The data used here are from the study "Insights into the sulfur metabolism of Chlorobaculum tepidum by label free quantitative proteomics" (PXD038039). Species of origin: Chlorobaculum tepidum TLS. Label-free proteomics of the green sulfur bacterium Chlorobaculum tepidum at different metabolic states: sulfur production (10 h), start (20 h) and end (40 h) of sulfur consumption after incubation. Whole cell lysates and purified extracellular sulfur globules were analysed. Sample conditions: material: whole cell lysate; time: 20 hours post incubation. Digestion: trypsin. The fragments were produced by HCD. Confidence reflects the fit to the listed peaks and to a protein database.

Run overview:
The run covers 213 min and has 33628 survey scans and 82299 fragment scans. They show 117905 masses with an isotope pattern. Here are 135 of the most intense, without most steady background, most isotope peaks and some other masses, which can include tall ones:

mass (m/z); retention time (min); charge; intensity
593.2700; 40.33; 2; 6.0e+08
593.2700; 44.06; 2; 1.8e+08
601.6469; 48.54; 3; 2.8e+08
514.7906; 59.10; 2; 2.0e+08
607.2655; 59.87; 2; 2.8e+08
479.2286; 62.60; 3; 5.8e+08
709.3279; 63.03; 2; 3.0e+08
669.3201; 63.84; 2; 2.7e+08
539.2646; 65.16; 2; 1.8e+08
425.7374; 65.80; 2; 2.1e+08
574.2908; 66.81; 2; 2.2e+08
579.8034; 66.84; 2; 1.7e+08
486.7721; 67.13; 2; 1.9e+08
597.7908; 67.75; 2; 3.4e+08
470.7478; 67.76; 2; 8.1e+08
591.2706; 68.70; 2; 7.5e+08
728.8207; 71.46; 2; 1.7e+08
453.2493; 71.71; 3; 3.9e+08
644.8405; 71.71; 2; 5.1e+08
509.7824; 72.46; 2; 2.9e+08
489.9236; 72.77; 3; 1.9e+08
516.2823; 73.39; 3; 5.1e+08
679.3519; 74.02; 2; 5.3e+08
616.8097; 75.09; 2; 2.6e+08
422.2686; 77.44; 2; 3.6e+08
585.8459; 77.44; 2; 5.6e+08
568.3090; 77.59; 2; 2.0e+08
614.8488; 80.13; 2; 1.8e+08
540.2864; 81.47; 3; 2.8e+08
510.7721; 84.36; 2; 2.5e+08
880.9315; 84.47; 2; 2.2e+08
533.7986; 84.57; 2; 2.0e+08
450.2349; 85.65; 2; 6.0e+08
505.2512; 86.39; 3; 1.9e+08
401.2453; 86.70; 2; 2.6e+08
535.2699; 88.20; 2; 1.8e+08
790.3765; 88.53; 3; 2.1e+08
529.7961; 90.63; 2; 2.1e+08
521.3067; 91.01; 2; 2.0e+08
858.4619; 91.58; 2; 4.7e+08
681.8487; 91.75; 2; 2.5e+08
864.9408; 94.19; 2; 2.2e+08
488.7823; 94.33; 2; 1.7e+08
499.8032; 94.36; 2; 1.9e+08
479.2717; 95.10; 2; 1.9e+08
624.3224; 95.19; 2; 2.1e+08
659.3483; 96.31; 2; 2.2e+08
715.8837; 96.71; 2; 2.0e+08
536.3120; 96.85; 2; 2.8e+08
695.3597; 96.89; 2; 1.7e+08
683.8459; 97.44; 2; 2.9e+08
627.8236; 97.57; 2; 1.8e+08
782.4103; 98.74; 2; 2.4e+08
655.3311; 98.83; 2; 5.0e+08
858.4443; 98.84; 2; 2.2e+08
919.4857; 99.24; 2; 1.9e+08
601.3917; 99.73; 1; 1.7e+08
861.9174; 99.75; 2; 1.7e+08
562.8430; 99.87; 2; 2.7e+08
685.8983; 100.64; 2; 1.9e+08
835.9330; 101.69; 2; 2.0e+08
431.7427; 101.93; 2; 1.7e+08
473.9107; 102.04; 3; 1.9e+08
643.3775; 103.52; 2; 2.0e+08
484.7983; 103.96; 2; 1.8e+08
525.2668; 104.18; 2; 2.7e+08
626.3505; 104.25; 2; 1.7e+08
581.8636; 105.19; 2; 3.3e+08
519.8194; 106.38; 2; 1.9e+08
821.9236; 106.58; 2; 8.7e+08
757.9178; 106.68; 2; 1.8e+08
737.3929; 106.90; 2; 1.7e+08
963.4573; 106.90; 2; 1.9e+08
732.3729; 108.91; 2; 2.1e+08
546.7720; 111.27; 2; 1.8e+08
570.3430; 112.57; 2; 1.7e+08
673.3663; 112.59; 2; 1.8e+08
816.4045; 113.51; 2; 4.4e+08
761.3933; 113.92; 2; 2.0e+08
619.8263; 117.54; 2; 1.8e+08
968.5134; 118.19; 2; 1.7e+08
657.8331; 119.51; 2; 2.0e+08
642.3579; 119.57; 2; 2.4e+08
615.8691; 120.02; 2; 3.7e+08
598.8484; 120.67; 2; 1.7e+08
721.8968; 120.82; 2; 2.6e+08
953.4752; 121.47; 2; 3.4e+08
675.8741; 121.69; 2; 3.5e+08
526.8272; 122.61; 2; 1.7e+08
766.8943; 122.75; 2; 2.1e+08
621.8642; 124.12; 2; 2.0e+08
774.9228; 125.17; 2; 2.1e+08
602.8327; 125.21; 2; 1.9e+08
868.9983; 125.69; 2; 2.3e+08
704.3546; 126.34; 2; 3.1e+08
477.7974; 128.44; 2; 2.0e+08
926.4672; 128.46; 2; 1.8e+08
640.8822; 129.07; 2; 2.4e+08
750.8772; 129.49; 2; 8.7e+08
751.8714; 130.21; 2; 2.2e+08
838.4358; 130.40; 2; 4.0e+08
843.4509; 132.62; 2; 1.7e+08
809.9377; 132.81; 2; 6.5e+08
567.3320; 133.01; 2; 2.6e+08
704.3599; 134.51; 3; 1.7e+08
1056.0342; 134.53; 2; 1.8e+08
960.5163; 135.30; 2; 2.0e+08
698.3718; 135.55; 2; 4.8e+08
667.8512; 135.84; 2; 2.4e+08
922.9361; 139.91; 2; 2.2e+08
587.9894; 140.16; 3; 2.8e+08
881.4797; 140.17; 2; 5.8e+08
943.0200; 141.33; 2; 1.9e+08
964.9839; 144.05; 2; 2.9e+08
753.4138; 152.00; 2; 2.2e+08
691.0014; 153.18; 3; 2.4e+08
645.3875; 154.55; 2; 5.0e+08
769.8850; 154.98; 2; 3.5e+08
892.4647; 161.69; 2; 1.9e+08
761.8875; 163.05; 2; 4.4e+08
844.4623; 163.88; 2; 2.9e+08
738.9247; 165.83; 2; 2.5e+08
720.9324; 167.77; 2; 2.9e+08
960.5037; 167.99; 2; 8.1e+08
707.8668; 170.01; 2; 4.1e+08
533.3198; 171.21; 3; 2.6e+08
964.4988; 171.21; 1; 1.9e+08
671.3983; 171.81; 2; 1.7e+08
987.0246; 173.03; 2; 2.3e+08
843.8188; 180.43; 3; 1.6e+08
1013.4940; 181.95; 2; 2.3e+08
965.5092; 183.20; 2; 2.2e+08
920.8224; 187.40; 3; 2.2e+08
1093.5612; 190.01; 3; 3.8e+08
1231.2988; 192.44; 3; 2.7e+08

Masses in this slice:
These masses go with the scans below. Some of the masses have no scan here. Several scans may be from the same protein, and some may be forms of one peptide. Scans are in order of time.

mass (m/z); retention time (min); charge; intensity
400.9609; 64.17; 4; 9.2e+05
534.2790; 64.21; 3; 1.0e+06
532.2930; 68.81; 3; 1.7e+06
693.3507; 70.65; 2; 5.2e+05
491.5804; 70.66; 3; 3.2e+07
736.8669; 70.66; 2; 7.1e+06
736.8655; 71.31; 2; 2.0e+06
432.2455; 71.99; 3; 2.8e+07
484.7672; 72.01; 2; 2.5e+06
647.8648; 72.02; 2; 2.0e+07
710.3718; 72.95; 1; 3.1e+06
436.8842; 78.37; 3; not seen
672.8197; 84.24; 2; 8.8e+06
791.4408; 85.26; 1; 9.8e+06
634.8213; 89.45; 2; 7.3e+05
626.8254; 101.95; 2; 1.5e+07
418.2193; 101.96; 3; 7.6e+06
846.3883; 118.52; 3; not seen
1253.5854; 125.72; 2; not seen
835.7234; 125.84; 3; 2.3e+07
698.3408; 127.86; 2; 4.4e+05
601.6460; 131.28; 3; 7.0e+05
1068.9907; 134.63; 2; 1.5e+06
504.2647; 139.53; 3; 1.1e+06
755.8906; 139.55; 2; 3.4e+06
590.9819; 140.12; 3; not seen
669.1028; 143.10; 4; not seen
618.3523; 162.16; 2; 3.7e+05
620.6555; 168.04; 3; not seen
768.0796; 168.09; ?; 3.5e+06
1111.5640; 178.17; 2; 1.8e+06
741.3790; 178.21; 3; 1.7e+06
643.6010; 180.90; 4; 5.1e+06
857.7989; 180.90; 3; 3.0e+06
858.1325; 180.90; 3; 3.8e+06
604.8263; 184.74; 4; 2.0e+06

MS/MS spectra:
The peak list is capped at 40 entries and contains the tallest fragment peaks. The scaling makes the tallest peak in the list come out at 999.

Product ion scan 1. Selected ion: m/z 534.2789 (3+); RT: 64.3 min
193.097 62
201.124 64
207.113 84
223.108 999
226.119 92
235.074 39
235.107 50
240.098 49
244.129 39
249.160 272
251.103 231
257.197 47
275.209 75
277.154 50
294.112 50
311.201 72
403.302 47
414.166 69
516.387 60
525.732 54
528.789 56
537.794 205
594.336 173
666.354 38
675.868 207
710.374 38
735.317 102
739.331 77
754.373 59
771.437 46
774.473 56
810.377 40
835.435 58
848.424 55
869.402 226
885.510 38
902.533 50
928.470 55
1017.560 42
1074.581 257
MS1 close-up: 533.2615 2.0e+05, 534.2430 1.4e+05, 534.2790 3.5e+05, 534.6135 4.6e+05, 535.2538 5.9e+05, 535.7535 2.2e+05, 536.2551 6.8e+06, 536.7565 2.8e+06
Match: SYYLGDQEELKKK
Probability correct: 99%
Peak assignments:
a2	223.108
internal-YL-28	249.160
b2	251.103
y2-18	257.197
y2	275.209
internal-YL	277.154
y3	403.302
b3	414.166
y4	516.387
y9-18(2+)	528.789
y9(2+)	537.794
y10(2+)	594.336
y11(2+)	675.868
y6	774.473
y7-17	885.510
y7	902.533
y8	1017.560
y9	1074.581

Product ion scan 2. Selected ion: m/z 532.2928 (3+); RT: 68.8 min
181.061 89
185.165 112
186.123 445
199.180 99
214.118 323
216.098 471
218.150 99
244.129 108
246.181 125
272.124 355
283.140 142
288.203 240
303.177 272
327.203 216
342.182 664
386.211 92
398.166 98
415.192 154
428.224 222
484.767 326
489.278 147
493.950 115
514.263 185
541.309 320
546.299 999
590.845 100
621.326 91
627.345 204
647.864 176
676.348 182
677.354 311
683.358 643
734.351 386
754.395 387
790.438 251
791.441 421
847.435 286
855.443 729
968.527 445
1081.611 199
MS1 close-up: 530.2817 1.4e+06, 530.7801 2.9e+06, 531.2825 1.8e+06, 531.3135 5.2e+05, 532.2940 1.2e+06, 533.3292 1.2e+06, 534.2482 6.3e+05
Match: DGKNVIITAHGNSLR
Probability correct: 99%
Peak assignments:
internal-GK	186.123
internal-NV	214.118
b3-18	283.140
y2	288.203
internal-NVI	327.203
y6(2+)	342.182
b4-17	398.166
b4	415.192
y8(2+)	428.224
y9(2+)	484.767
y4	489.278
y14(3+)	493.950
b5	514.263
y10(2+)	541.309
y5	546.299
y11(2+)	590.845
b6	627.345
y12(2+)	647.864
y6	683.358
y7	754.395
y8	855.443
y9	968.527
y10	1081.611

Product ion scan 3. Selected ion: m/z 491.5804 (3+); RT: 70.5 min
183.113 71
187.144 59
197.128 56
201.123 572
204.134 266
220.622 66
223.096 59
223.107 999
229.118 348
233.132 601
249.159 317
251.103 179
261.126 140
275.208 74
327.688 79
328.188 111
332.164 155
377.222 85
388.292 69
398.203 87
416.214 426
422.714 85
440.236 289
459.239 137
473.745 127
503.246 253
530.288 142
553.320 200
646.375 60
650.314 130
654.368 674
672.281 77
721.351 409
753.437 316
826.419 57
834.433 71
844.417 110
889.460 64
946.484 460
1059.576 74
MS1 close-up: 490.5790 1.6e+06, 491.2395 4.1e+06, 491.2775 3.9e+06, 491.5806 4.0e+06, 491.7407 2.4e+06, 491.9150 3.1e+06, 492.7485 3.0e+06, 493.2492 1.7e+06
Compared with scan 1, this peptide measures about 128.10 Da lighter. The peaks in common include that scan's b2 and y2. Moved by the same mass, divided by the ion's charge: scan 1's y4 to 388.292 (y3 here), y6 to 646.375 (y5 here), y8 to 889.460 (y7 here), y9 to 946.484 (y8 here), y9(2+) to 473.745 (y8(2+) here).
Match: SYYLGDQEELKK
Probability correct: 99%
Peak assignments:
a2	223.107
b2	251.103
y2	275.208
y3	388.292
y8(2+)	473.745
y9(2+)	530.288
y5	646.375
y7	889.460
y8	946.484
y9	1059.576
Likely co-fragmented peptide: M(+15.99)IAFSPDGK (2+, m/z 491.24): y2 204.134, b2 261.126, b3 332.164, y4 416.214, y5 503.246, y6 650.314, y7 721.351, y8 834.433

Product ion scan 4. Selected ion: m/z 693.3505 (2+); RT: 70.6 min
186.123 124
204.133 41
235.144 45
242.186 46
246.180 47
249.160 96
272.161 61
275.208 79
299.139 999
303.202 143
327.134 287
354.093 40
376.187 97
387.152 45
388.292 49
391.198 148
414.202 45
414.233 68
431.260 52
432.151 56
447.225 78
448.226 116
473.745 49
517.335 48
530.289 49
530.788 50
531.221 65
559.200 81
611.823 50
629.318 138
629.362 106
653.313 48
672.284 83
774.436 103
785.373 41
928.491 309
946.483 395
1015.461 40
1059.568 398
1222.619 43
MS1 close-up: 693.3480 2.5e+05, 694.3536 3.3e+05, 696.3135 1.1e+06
Relative to scan 3, this peptide measures about 87.03 Da lighter. The two peak together, so the shorter may have broken off the longer in the ion source. The peaks in common include that scan's y2, y3, y8, y8(2+), y9 and y9(2+).
Match: YYLGDQEELKK
Probability correct: 99%
Peak assignments:
internal-LK	242.186
y2	275.208
a2	299.139
b2	327.134
internal-QEE	387.152
y3	388.292
internal-LGDQ	414.202
y8(2+)	473.745
y4	517.335
y9(2+)	530.289
y9(2+) iso1	530.788
y10(2+)	611.823
y6	774.436
y8	946.483
y9	1059.568

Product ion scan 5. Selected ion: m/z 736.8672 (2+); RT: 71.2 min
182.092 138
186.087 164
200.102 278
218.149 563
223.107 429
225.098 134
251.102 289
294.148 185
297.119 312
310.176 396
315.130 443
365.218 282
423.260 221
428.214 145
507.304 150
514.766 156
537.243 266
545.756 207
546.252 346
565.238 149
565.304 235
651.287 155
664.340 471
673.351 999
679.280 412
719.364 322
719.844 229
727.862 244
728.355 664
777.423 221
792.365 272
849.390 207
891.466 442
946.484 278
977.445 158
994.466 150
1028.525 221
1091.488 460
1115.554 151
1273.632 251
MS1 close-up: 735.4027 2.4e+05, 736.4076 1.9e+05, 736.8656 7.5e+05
Match: SYYLGDQEELKK
Probability correct: 60%
Peak assignments:
a2	223.107
b2	251.102
precursor-18(2+)	727.862
precursor-17(2+)	728.355
y8	946.484

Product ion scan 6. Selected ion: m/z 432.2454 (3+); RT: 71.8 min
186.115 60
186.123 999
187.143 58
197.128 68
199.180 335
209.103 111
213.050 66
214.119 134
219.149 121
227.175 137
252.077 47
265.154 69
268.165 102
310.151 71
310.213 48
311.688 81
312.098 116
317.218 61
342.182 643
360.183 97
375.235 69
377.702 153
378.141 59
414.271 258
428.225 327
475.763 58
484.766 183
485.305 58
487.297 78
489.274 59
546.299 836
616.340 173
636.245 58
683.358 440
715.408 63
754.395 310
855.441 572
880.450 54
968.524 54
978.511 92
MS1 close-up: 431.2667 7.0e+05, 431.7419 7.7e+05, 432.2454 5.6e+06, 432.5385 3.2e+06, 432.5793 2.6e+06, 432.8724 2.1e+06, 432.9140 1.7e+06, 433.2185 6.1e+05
Relative to scan 2, the neutral mass is about 300.14 Da lighter. Recurring here: that scan's y5, y6, y6(2+), y7, y8, y8(2+), y9 and y9(2+). Shifted by that mass: scan 2's b5 to 214.119 (b2 here).
Match: NVIITAHGNSLR
Probability correct: 99%
Peak assignments:
a2	186.123
internal-II-28	199.180
internal-AH	209.103
b2	214.119
internal-II	227.175
internal-TAH	310.151
y6(2+)	342.182
y3	375.235
y7(2+)	377.702
y8(2+)	428.225
y9-18(2+)	475.763
y9(2+)	484.766
y4	489.274
y5	546.299
y6	683.358
y7	754.395
y8	855.441
y9	968.524

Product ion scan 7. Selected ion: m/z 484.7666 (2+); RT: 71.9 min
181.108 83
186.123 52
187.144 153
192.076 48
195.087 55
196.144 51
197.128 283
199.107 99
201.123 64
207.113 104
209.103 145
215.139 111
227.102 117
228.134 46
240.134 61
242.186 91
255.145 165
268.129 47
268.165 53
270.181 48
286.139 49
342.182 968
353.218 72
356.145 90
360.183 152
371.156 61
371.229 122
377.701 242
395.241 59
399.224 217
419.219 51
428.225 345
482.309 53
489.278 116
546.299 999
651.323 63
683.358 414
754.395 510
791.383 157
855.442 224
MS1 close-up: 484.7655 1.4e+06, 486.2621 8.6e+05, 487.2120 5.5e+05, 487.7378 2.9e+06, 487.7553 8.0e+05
Against scan 6, the neutral mass is about 326.20 Da lighter. The two peak together, so the shorter may have broken off the longer in the ion source. The peaks in common include that scan's y4, y5, y6, y6(2+), y7, y7(2+), y8 and y8(2+).
Match: ITAHGNSLR
Probability correct: 99%
Peak assignments:
internal-AH-28	181.108
a2	187.144
internal-HG	195.087
b2-18	197.128
internal-SL	201.123
internal-AH	209.103
b2	215.139
b3-18	268.165
y6(2+)	342.182
y7(2+)	377.701
y8-18(2+)	419.219
y8(2+)	428.225
y4	489.278
y5	546.299
y6	683.358
y7	754.395
y8	855.442

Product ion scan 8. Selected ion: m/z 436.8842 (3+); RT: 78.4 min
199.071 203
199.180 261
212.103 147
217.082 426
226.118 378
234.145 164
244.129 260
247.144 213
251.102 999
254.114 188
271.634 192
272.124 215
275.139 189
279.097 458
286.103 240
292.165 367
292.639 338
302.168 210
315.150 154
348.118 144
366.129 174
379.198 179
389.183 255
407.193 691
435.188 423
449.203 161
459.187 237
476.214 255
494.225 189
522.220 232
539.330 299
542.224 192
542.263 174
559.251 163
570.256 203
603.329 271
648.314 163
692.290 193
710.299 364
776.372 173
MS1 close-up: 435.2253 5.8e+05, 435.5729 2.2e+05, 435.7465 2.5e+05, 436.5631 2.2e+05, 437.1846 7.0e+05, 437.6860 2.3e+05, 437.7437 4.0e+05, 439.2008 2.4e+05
Match: HFDDVAAHLQR
Probability correct: 60%
Peak assignments:
b10-17(2+)	559.251

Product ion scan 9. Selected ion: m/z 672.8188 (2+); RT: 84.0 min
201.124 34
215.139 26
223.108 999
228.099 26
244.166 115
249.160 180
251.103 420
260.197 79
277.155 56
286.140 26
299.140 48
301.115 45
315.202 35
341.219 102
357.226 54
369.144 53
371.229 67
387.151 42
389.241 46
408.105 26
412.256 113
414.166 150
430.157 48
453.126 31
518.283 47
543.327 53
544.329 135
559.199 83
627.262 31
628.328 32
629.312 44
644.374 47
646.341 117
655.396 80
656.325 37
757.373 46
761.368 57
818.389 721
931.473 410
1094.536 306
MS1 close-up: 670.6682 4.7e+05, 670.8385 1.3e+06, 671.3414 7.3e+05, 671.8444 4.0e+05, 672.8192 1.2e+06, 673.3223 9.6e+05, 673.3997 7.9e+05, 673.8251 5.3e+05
Against scan 3, this peptide measures about 128.10 Da lighter. The peaks in common include scan 3's b2. Shifted by that mass: scan 3's y3 to 260.197 (y2 here), y5 to 518.283 (y4 here), y7 to 761.368 (y6 here), y8 to 818.389 (y7 here), y9 to 931.473 (y8 here).
Match: SYYLGDQEELK
Probability correct: 99%
Peak assignments:
a2	223.108
internal-YL-28	249.160
b2	251.103
y2	260.197
internal-YL	277.155
internal-LGD	286.140
internal-GDQ	301.115
y3-18	371.229
internal-QEE	387.151
y3	389.241
b3	414.166
internal-GDQE	430.157
y4	518.283
y5-18	628.328
y5	646.341
y6	761.368
y7	818.389
y8	931.473
y9	1094.536

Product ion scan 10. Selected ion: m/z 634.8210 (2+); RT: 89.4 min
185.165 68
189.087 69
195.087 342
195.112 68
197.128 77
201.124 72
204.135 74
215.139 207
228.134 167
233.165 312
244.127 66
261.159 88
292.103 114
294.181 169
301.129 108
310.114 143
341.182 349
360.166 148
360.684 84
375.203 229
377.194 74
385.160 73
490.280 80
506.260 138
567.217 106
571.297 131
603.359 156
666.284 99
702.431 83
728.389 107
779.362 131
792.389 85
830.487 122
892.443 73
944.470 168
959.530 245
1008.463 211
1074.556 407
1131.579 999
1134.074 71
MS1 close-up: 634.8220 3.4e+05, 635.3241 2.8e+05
Match: HGDEQVLIW(+15.99)R
Probability correct: 75%
Peak assignments:
b2	195.087
internal-QV	228.134
b3-18	292.103
b3	310.114
y2-17	360.166
y2	377.194
y3	490.280
b5	567.217
y4	603.359
b6	666.284
y5	702.431
b7	779.362
y6	830.487
b8	892.443
y7	959.530
y8	1074.556
y9	1131.579

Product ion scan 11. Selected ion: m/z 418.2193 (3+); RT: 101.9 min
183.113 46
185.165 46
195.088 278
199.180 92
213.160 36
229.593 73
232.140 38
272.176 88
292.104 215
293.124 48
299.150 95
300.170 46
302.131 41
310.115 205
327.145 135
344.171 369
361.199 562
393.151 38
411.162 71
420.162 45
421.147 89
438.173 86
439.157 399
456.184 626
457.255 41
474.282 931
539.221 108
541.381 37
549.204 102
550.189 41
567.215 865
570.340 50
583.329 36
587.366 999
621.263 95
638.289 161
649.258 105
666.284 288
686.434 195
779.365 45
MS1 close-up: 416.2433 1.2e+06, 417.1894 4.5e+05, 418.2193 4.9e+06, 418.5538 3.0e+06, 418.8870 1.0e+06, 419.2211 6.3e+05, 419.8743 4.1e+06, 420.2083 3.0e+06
Match: HGDEQVLIWR
Probability correct: 99%
Peak assignments:
internal-VL-28	185.165
b2	195.088
internal-VL	213.160
internal-IW-28	272.176
b3-18	292.104
internal-IW	300.170
b3	310.115
y2-17	344.171
y2	361.199
a4	411.162
b4-18	421.147
b4	439.157
y3-17	457.255
y3	474.282
a5	539.221
b5-18	549.204
b5-17	550.189
b5	567.215
y4-17	570.340
y4	587.366
a6	638.289
b6-17	649.258
b6	666.284
y5	686.434
b7	779.365

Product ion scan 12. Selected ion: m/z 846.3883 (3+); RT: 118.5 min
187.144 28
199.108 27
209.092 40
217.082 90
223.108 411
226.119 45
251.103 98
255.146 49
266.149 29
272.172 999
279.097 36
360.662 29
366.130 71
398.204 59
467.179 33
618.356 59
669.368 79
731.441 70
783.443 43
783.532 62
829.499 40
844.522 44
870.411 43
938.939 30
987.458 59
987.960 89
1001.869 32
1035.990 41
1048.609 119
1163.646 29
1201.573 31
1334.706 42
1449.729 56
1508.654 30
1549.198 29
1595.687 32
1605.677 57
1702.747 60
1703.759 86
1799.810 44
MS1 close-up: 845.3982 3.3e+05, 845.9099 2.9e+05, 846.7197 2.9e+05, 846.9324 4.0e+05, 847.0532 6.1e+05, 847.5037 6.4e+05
Match: SYDTPPPALTESDEFW(+31.99)PGKDPR
Probability correct: 40%
Peak assignments:
internal-TP	199.108
internal-DT	217.082
a2	223.108
b2	251.103
y2-17	255.146
internal-PPA	266.149
y2	272.172
internal-YD	279.097
b3	366.130
internal-PGKD	398.204
b4	467.179
y6	669.368
y7-17	870.411
y16(2+)	938.939
y17(2+)	987.458
y17(2+) iso1	987.960
y18(2+)	1035.990
y13	1595.687

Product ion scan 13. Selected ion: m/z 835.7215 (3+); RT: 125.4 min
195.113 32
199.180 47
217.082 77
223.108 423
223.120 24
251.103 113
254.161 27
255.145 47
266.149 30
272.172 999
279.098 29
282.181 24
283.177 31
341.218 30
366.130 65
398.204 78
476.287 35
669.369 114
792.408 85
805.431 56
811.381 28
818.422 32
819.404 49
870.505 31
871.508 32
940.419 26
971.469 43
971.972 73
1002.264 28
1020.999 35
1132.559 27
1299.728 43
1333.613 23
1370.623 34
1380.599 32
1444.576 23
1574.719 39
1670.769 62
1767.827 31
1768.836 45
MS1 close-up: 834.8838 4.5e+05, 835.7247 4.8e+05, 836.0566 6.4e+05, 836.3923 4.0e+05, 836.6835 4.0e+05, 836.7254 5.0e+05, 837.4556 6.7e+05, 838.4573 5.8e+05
Match: SYDTPPPALTESDEFWPGKDPR
Probability correct: 90%
Peak assignments:
internal-PP	195.113
internal-DT	217.082
a2	223.108
b2	251.103
y2-18	254.161
y2-17	255.145
internal-PPA	266.149
y2	272.172
internal-YD	279.098
internal-PAL	282.181
internal-PGK	283.177
b3	366.130
internal-PGKD	398.204
internal-PPPAL	476.287
y6	669.369
y17(2+)	971.469
y17(2+) iso1	971.972
y11	1333.613

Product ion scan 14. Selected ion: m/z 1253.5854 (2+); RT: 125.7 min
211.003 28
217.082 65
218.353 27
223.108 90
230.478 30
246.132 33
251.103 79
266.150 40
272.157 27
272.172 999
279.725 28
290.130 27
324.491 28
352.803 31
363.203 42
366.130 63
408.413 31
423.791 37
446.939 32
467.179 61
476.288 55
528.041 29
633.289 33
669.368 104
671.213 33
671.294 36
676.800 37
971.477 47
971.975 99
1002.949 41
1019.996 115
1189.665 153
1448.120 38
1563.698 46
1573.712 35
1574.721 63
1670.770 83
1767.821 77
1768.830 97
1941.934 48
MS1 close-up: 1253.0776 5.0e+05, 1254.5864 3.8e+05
Match: SYDTPPPALTESDEFWPGKDPR via the M+1 peak
Probability correct: 90%
Peak assignments:
internal-DT	217.082
a2	223.108
b2	251.103
internal-PPA	266.150
y2	272.172
internal-PPPA	363.203
b3	366.130
b4	467.179
internal-PPPAL	476.288
y6	669.368
y17(2+)	971.477
y17(2+) iso1	971.975
y18(2+)	1019.996
y13	1563.698
y17	1941.934

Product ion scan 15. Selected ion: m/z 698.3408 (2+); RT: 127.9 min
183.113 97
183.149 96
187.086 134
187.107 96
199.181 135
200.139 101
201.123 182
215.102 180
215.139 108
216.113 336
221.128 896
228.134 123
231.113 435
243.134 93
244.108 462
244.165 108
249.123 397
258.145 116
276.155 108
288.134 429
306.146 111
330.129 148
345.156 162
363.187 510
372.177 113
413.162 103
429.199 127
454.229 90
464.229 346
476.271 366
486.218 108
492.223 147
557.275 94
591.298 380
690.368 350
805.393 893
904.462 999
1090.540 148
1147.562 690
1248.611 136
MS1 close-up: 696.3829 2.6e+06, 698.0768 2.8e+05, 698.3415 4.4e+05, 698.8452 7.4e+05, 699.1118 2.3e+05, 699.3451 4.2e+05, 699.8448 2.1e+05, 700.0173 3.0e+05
Match: FTGWVDVDLSEK
Probability correct: 99%
Peak assignments:
internal-LS-18	183.113
internal-VD-28	187.107
internal-LS	201.123
internal-VD	215.102
internal-GW-28	216.113
a2	221.128
b2-18	231.113
internal-GW	244.108
b2	249.123
y2-18	258.145
y2	276.155
b3-18	288.134
b3	306.146
internal-DVD	330.129
internal-TGW	345.156
y3	363.187
internal-VDVD	429.199
a4	464.229
y4	476.271
b4	492.223
b5	591.298
y6	690.368
b7	805.393
y8	904.462
y9	1090.540
y10	1147.562
y11	1248.611

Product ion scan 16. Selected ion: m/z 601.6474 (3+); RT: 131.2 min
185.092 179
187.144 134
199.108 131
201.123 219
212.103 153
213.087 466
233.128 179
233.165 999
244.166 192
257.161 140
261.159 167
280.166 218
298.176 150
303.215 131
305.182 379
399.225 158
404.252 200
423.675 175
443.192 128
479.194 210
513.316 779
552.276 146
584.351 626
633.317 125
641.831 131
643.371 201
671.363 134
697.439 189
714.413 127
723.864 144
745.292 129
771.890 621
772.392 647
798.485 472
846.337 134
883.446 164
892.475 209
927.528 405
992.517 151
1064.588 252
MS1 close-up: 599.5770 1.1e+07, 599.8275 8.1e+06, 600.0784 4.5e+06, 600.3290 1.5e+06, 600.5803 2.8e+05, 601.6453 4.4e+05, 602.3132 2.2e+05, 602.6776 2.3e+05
Match: FLPYW(+31.99)HETIAPQIR
Probability correct: 90%
Peak assignments:
a2	233.165
y4(2+)	257.161
b2	261.159
internal-PYW(+31.99)	479.194
y4	513.316
y5	584.351
y10-17(2+)	633.317
y10(2+)	641.831
y6	697.439
internal-PYW(+31.99)HE	745.292
y12(2+)	771.890
y12(2+) iso1	772.392
y7	798.485
y8	927.528
y9	1064.588

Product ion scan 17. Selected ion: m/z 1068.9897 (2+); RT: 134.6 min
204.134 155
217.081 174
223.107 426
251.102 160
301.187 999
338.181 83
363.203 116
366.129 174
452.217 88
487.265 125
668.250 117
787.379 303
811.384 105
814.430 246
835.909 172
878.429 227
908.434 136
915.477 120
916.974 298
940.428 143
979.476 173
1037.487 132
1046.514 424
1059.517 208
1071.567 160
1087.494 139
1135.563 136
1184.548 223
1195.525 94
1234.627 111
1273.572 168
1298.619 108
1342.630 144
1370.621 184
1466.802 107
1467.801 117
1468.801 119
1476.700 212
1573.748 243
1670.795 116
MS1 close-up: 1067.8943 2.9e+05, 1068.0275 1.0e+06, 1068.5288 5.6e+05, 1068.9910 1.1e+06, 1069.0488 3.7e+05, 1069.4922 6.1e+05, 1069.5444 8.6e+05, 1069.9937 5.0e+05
Against scan 13, this peptide measures about 368.18 Da lighter. Recurring here: scan 13's b2 and b3. Shifted by that mass, divided by the ion's charge: that scan's y6 to 301.187 (y3 here), y17(2+) to 787.379 (y14(2+) here).
Match: SYDTPPPALTESDEFWPGK
Probability correct: 99%
Peak assignments:
y2	204.134
internal-DT	217.081
a2	223.107
b2	251.102
y3	301.187
internal-PPPA	363.203
b3	366.129
y4	487.265
y14(2+)	787.379
y15(2+)	835.909
y10	1195.525
y13	1476.700
y14	1573.748
y15	1670.795
Likely co-fragmented peptide: VALGGAQELYGVTPDLTTM(+15.99)GK (2+, m/z 1069.05): y4 452.217, y8 878.429, y9 979.476, y11 1135.563, y12 1298.619

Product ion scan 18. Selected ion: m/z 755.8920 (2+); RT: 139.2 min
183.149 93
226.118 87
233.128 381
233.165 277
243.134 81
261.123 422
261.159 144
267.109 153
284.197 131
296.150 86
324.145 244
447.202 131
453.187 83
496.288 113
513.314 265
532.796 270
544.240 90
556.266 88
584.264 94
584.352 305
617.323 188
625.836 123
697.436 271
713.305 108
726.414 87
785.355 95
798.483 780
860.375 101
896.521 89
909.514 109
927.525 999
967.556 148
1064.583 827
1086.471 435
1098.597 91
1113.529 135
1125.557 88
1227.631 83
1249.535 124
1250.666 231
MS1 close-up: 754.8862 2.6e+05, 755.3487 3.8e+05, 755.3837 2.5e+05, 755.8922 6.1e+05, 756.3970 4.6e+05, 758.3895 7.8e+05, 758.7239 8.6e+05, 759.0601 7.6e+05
Against scan 16, the neutral mass is about 292.15 Da lighter. Recurring here: scan 16's y4, y5, y6, y7, y8 and y9.
Match: PYWHETIAPQIR
Probability correct: 99%
Peak assignments:
internal-PQ	226.118
a2	233.128
b2	261.123
internal-HE	267.109
internal-WH-28	296.150
internal-WH	324.145
b3	447.202
internal-WHE	453.187
y4-17	496.288
y4	513.314
y9(2+)	532.796
a4	556.266
b4	584.264
y5	584.352
y10-17(2+)	617.323
y10(2+)	625.836
y6	697.436
b5	713.305
y7	798.483
y8-18	909.514
y8	927.525
y9	1064.583
y10	1250.666

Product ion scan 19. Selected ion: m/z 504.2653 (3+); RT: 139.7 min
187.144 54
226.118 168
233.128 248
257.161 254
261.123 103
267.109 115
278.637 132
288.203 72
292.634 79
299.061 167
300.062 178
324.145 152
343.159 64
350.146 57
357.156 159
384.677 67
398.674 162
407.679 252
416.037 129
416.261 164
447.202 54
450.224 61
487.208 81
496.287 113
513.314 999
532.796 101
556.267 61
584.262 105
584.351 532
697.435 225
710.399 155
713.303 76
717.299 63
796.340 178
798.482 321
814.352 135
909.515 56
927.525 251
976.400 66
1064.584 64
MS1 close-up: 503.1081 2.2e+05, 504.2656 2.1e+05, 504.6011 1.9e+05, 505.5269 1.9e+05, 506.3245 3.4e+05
Same neutral mass as scan 18, at another charge. The peaks in common include that scan's b5, y4, y5, y6, y7, y8, y9 and y9(2+).
Match: PYWHETIAPQIR
Probability correct: 99%
Peak assignments:
internal-PQ	226.118
a2	233.128
y4(2+)	257.161
b2	261.123
internal-HE	267.109
y2	288.203
b4(2+)	292.634
internal-WH	324.145
b5(2+)	357.156
b6-18(2+)	398.674
b6(2+)	407.679
y3	416.261
b3	447.202
internal-YWH	487.208
y4-17	496.287
y4	513.314
y9(2+)	532.796
a4	556.267
b4	584.262
y5	584.351
y6	697.435
b5	713.303
b6-18	796.340
y7	798.482
b6	814.352
y8-18	909.515
y8	927.525
y9	1064.584

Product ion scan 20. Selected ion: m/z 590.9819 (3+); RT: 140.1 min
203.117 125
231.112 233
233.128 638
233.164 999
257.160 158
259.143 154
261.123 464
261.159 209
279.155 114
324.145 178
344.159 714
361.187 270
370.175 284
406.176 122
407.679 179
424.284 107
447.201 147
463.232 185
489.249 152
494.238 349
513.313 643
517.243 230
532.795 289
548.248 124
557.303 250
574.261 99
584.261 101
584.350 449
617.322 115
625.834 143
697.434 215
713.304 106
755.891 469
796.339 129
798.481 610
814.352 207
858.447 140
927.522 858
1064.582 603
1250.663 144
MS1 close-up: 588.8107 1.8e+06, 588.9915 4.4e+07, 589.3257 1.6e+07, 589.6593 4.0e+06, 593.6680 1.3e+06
Against scan 16, this peptide measures about 32.00 Da lighter. Recurring here: scan 16's b2, y4, y4(2+), y5, y6, y7, y8 and y9. Shifted by that mass, divided by the ion's charge: scan 16's y10(2+) to 625.834, y12(2+) to 755.891.
Match: FLPYWHETIAPQIR
Probability correct: 99%
Peak assignments:
internal-PY-28	233.128
a2	233.164
y4(2+)	257.160
internal-PY	261.123
b2	261.159
internal-WH	324.145
internal-PYW	447.201
y4	513.313
y9(2+)	532.795
internal-PYWH	584.261
y5	584.350
y10-17(2+)	617.322
y10(2+)	625.834
y6	697.434
internal-PYWHE	713.304
y12(2+)	755.891
y7	798.481
internal-PYWHET	814.352
y8	927.522
y9	1064.582
y10	1250.663

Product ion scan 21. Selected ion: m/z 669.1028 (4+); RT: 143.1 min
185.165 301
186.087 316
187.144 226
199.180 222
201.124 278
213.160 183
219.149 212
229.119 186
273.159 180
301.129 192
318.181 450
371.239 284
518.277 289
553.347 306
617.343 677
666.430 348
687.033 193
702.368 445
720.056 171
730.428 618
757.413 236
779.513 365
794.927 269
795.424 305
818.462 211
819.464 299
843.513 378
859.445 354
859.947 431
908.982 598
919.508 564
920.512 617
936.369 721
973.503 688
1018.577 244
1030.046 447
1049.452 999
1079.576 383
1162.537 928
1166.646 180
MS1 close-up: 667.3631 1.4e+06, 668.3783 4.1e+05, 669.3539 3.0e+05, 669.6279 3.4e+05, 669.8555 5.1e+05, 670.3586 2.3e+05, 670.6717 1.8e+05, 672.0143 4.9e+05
Match: NASSGVVIEVEGKPDALDRFETALR
Probability correct: 90%
Peak assignments:
b2	186.087
y18(3+)	687.033
y12(2+)	702.368
y19(3+)	720.056
y13-18(2+)	757.413
y14(2+)	794.927
y14(2+) iso1	795.424
y15(2+)	859.445
y15(2+) iso1	859.947
y16(2+)	908.982
y17(2+)	973.503
y18(2+)	1030.046
y19(2+)	1079.576
Likely co-fragmented peptide: GLFVTSSIAEIAK (2+, m/z 668.38): b3 318.181, y8 818.462, y9 919.508, y10 1018.577

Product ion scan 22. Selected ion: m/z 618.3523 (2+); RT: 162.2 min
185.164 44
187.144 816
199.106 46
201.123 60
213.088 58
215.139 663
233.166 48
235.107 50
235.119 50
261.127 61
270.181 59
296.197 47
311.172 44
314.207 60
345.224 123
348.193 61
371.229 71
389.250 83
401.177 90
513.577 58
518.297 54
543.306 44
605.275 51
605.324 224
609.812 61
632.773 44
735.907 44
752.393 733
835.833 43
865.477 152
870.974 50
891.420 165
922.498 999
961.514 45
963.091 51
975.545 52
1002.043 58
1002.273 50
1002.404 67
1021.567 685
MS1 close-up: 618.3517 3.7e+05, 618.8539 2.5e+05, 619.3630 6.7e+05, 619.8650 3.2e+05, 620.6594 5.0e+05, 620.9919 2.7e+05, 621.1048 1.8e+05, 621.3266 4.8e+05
Match: TLVGIFSEITR
Probability correct: 99%
Peak assignments:
a2	187.144
b2	215.139
internal-FS	235.107
internal-LVG	270.181
b3-18	296.197
b3	314.207
internal-IFS	348.193
b4	371.229
y3	389.250
y4	518.297
y5	605.324
y6	752.393
y7	865.477
y8	922.498
y9	1021.567

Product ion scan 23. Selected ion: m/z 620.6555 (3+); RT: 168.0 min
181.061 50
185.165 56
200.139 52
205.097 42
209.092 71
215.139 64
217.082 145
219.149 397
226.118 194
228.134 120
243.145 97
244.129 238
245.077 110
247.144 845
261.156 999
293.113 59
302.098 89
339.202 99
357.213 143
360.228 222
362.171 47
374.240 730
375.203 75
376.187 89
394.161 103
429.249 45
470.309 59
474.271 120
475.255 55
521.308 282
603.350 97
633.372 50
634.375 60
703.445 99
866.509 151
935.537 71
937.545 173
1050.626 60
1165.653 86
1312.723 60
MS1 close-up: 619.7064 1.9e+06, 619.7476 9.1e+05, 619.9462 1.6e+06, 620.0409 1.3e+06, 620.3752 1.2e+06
Match: DEGFVFDLAYTSVLKR
Probability correct: 99%
Peak assignments:
y3-17(2+)	200.139
a2	217.082
b2	245.077
b3	302.098
y6	703.445
y7	866.509
y8	937.545
y9	1050.626
y10	1165.653
y11	1312.723

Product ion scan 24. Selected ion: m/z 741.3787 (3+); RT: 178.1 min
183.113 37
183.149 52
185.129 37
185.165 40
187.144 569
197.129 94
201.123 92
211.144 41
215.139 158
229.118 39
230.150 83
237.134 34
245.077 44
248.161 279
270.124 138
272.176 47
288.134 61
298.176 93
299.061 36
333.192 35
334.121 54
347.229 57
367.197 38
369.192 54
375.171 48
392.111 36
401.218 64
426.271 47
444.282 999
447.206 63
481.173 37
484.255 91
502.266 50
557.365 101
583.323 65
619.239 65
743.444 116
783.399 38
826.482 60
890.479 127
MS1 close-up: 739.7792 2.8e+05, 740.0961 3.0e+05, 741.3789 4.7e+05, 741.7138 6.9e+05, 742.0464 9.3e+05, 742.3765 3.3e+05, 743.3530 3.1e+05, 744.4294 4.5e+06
Match: TLWTVLDEM(+15.99)NLM(+15.99)WIPVTK
Probability correct: 99%
Peak assignments:
internal-TV-18	183.113
internal-IP-28	183.149
a2	187.144
b2-18	197.129
internal-TV	201.123
internal-IP	211.144
b2	215.139
internal-LD	229.118
y2-18	230.150
internal-DE	245.077
y2	248.161
internal-WT-18	270.124
internal-WT	288.134
internal-PVT	298.176
internal-M(+15.99)W	334.121
y3	347.229
internal-M(+15.99)NL	375.171
internal-DEM(+15.99)	392.111
b3	401.218
y4-18	426.271
y4	444.282
internal-LM(+15.99)W	447.206
b4-18	484.255
b4	502.266
y5	557.365
b5-18	583.323
y6	743.444
y7-64	826.482
y7	890.479

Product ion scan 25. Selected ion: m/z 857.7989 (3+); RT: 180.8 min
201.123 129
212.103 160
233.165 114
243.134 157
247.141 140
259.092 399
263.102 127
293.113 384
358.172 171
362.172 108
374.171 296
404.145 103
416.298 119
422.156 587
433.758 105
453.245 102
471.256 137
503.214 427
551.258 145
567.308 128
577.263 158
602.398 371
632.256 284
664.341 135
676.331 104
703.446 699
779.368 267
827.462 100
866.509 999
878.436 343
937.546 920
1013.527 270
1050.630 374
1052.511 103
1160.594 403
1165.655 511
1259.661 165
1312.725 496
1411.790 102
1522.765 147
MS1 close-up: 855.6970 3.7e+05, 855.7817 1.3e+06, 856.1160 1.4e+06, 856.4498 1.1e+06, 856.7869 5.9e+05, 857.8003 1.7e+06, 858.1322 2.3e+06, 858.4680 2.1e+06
Relative to scan 23, this peptide measures about 711.43 Da heavier. The peaks in common include that scan's y6, y7, y8, y9, y10 and y11. Shifted by that mass: scan 23's b3 to 1013.527 (b10 here).
Match: TAGQLLKDEGFVFDLAYTSVLKR
Probability correct: 99%
Peak assignments:
b3-18	212.103
internal-FD	263.102
b4	358.172
internal-VFD	362.172
y3	416.298
y7(2+)	433.758
b5-18	453.245
b5	471.256
b6-17	567.308
y5	602.398
y6	703.446
b8	827.462
y7	866.509
y8	937.546
b10	1013.527
y9	1050.630
b11	1160.594
y10	1165.655
b12	1259.661
y11	1312.725
y12	1411.790

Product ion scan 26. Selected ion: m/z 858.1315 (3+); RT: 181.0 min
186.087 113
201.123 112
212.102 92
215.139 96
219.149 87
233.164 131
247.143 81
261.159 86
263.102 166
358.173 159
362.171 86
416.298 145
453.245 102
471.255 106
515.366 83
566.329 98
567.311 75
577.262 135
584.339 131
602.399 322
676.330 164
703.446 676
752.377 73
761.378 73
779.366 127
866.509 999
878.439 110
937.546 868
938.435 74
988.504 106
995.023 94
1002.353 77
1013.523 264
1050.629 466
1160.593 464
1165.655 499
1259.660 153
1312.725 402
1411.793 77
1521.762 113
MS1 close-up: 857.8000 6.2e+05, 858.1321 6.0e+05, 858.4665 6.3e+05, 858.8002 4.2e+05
Match: TAGQLLKDEGFVFDLAYTSVLKR via the M+1 peak
Probability correct: 99%
Peak assignments:
internal-GQ	186.087
b3-18	212.102
internal-FV-28	219.149
internal-FV	247.143
internal-FD	263.102
b4	358.173
internal-VFD	362.171
y3	416.298
b5-18	453.245
b5	471.255
y4	515.366
b6-18	566.329
b6-17	567.311
b6	584.339
y5	602.399
y6	703.446
b14-18(2+)	752.377
b14(2+)	761.378
y7	866.509
y8	937.546
b10	1013.523
y9	1050.629
b11	1160.593
y10	1165.655
b12	1259.660
y11	1312.725
y12	1411.793
b14	1521.762

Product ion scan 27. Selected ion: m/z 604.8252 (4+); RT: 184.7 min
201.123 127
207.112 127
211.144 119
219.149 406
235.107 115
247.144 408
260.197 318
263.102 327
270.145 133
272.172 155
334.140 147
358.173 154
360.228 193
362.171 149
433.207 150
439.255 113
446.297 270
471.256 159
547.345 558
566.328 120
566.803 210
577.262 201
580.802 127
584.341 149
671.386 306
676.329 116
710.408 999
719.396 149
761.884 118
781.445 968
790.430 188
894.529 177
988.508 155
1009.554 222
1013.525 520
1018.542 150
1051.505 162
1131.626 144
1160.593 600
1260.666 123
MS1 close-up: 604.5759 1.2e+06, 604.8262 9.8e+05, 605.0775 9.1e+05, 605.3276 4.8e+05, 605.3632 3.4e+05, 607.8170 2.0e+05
Match: TAGQLLKDEGFVFDLAYTSVLK via the M+1 peak
Probability correct: 99%
Peak assignments:
internal-AY-28	207.112
internal-FV-28	219.149
internal-AY	235.107
internal-FV	247.144
y2	260.197
internal-FD	263.102
internal-EGF	334.140
b4	358.173
internal-VFD	362.171
internal-EGFV	433.207
y8-17(2+)	439.255
y4	446.297
b5	471.256
y5	547.345
b6-18	566.328
b11(2+)	580.802
b6	584.341
y6	710.408
y7	781.445
y8	894.529
y9	1009.554
b10	1013.525
b11	1160.593

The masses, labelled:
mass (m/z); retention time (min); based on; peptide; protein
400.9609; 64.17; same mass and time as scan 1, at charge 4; SYYLGDQEELKKK; gpmA
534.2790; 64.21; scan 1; SYYLGDQEELKKK; gpmA
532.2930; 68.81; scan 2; DGKNVIITAHGNSLR; gpmA
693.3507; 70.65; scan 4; YYLGDQEELKK; gpmA
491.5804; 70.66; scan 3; SYYLGDQEELKK; gpmA
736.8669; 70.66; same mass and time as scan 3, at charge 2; SYYLGDQEELKK; gpmA
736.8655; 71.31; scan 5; SYYLGDQEELKK (uncertain); gpmA, if the peptide is right
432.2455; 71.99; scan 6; NVIITAHGNSLR; gpmA
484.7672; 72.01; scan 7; ITAHGNSLR; gpmA
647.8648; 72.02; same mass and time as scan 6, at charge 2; NVIITAHGNSLR; gpmA
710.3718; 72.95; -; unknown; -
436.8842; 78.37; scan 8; HFDDVAAHLQR (uncertain); hypF, if the peptide is right
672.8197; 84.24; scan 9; SYYLGDQEELK; gpmA
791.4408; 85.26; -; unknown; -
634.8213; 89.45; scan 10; HGDEQVLIW(+15.99)R (uncertain); gpmA, if the peptide is right
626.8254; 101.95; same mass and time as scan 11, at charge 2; HGDEQVLIWR; gpmA
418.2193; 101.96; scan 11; HGDEQVLIWR; gpmA
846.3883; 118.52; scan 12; SYDTPPPALTESDEFW(+31.99)PGKDPR (only a guess); gpmA, if the peptide is right
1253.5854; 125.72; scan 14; SYDTPPPALTESDEFWPGKDPR via the M+1 peak; gpmA
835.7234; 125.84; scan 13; SYDTPPPALTESDEFWPGKDPR; gpmA
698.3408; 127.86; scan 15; FTGWVDVDLSEK; gpmA
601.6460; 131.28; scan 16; FLPYW(+31.99)HETIAPQIR; gpmA
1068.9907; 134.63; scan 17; SYDTPPPALTESDEFWPGK; gpmA
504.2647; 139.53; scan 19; PYWHETIAPQIR; gpmA
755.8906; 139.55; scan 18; PYWHETIAPQIR; gpmA
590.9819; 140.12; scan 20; FLPYWHETIAPQIR; gpmA
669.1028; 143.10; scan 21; NASSGVVIEVEGKPDALDRFETALR; hypF
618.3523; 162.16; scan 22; TLVGIFSEITR; hypF
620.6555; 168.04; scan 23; DEGFVFDLAYTSVLKR; gpmA
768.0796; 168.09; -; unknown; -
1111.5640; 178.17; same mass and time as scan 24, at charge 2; TLWTVLDEM(+15.99)NLM(+15.99)WIPVTK; gpmA
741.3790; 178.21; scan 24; TLWTVLDEM(+15.99)NLM(+15.99)WIPVTK; gpmA
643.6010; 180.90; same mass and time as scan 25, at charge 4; TAGQLLKDEGFVFDLAYTSVLKR; gpmA
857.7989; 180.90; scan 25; TAGQLLKDEGFVFDLAYTSVLKR; gpmA
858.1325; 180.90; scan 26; TAGQLLKDEGFVFDLAYTSVLKR via the M+1 peak; gpmA
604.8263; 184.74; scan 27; TAGQLLKDEGFVFDLAYTSVLK via the M+1 peak; gpmA

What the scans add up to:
- Scans 1, 2, 3, 4, 6, 7, 9, 11, 13, 14, 15, 16, 17, 18, 19, 20, 23, 24, 25, 26 and 27: 17 peptides of 2,3-bisphosphoglycerate-dependent phosphoglycerate mutase (gpmA, Q8KFC8). These scans cover residues 20-31, 38-60, 64-81, 105-114, 116-137, 159-187 and 225-237 of its 247 residues. Scans 5, 10 and 12 may belong here too.
- Scans 21 and 22: 2 peptides of Carbamoyltransferase (hypF, Q8KBJ0). These scans cover residues 51-75 and 692-702 of its 774 residues. Scan 8 may belong here too.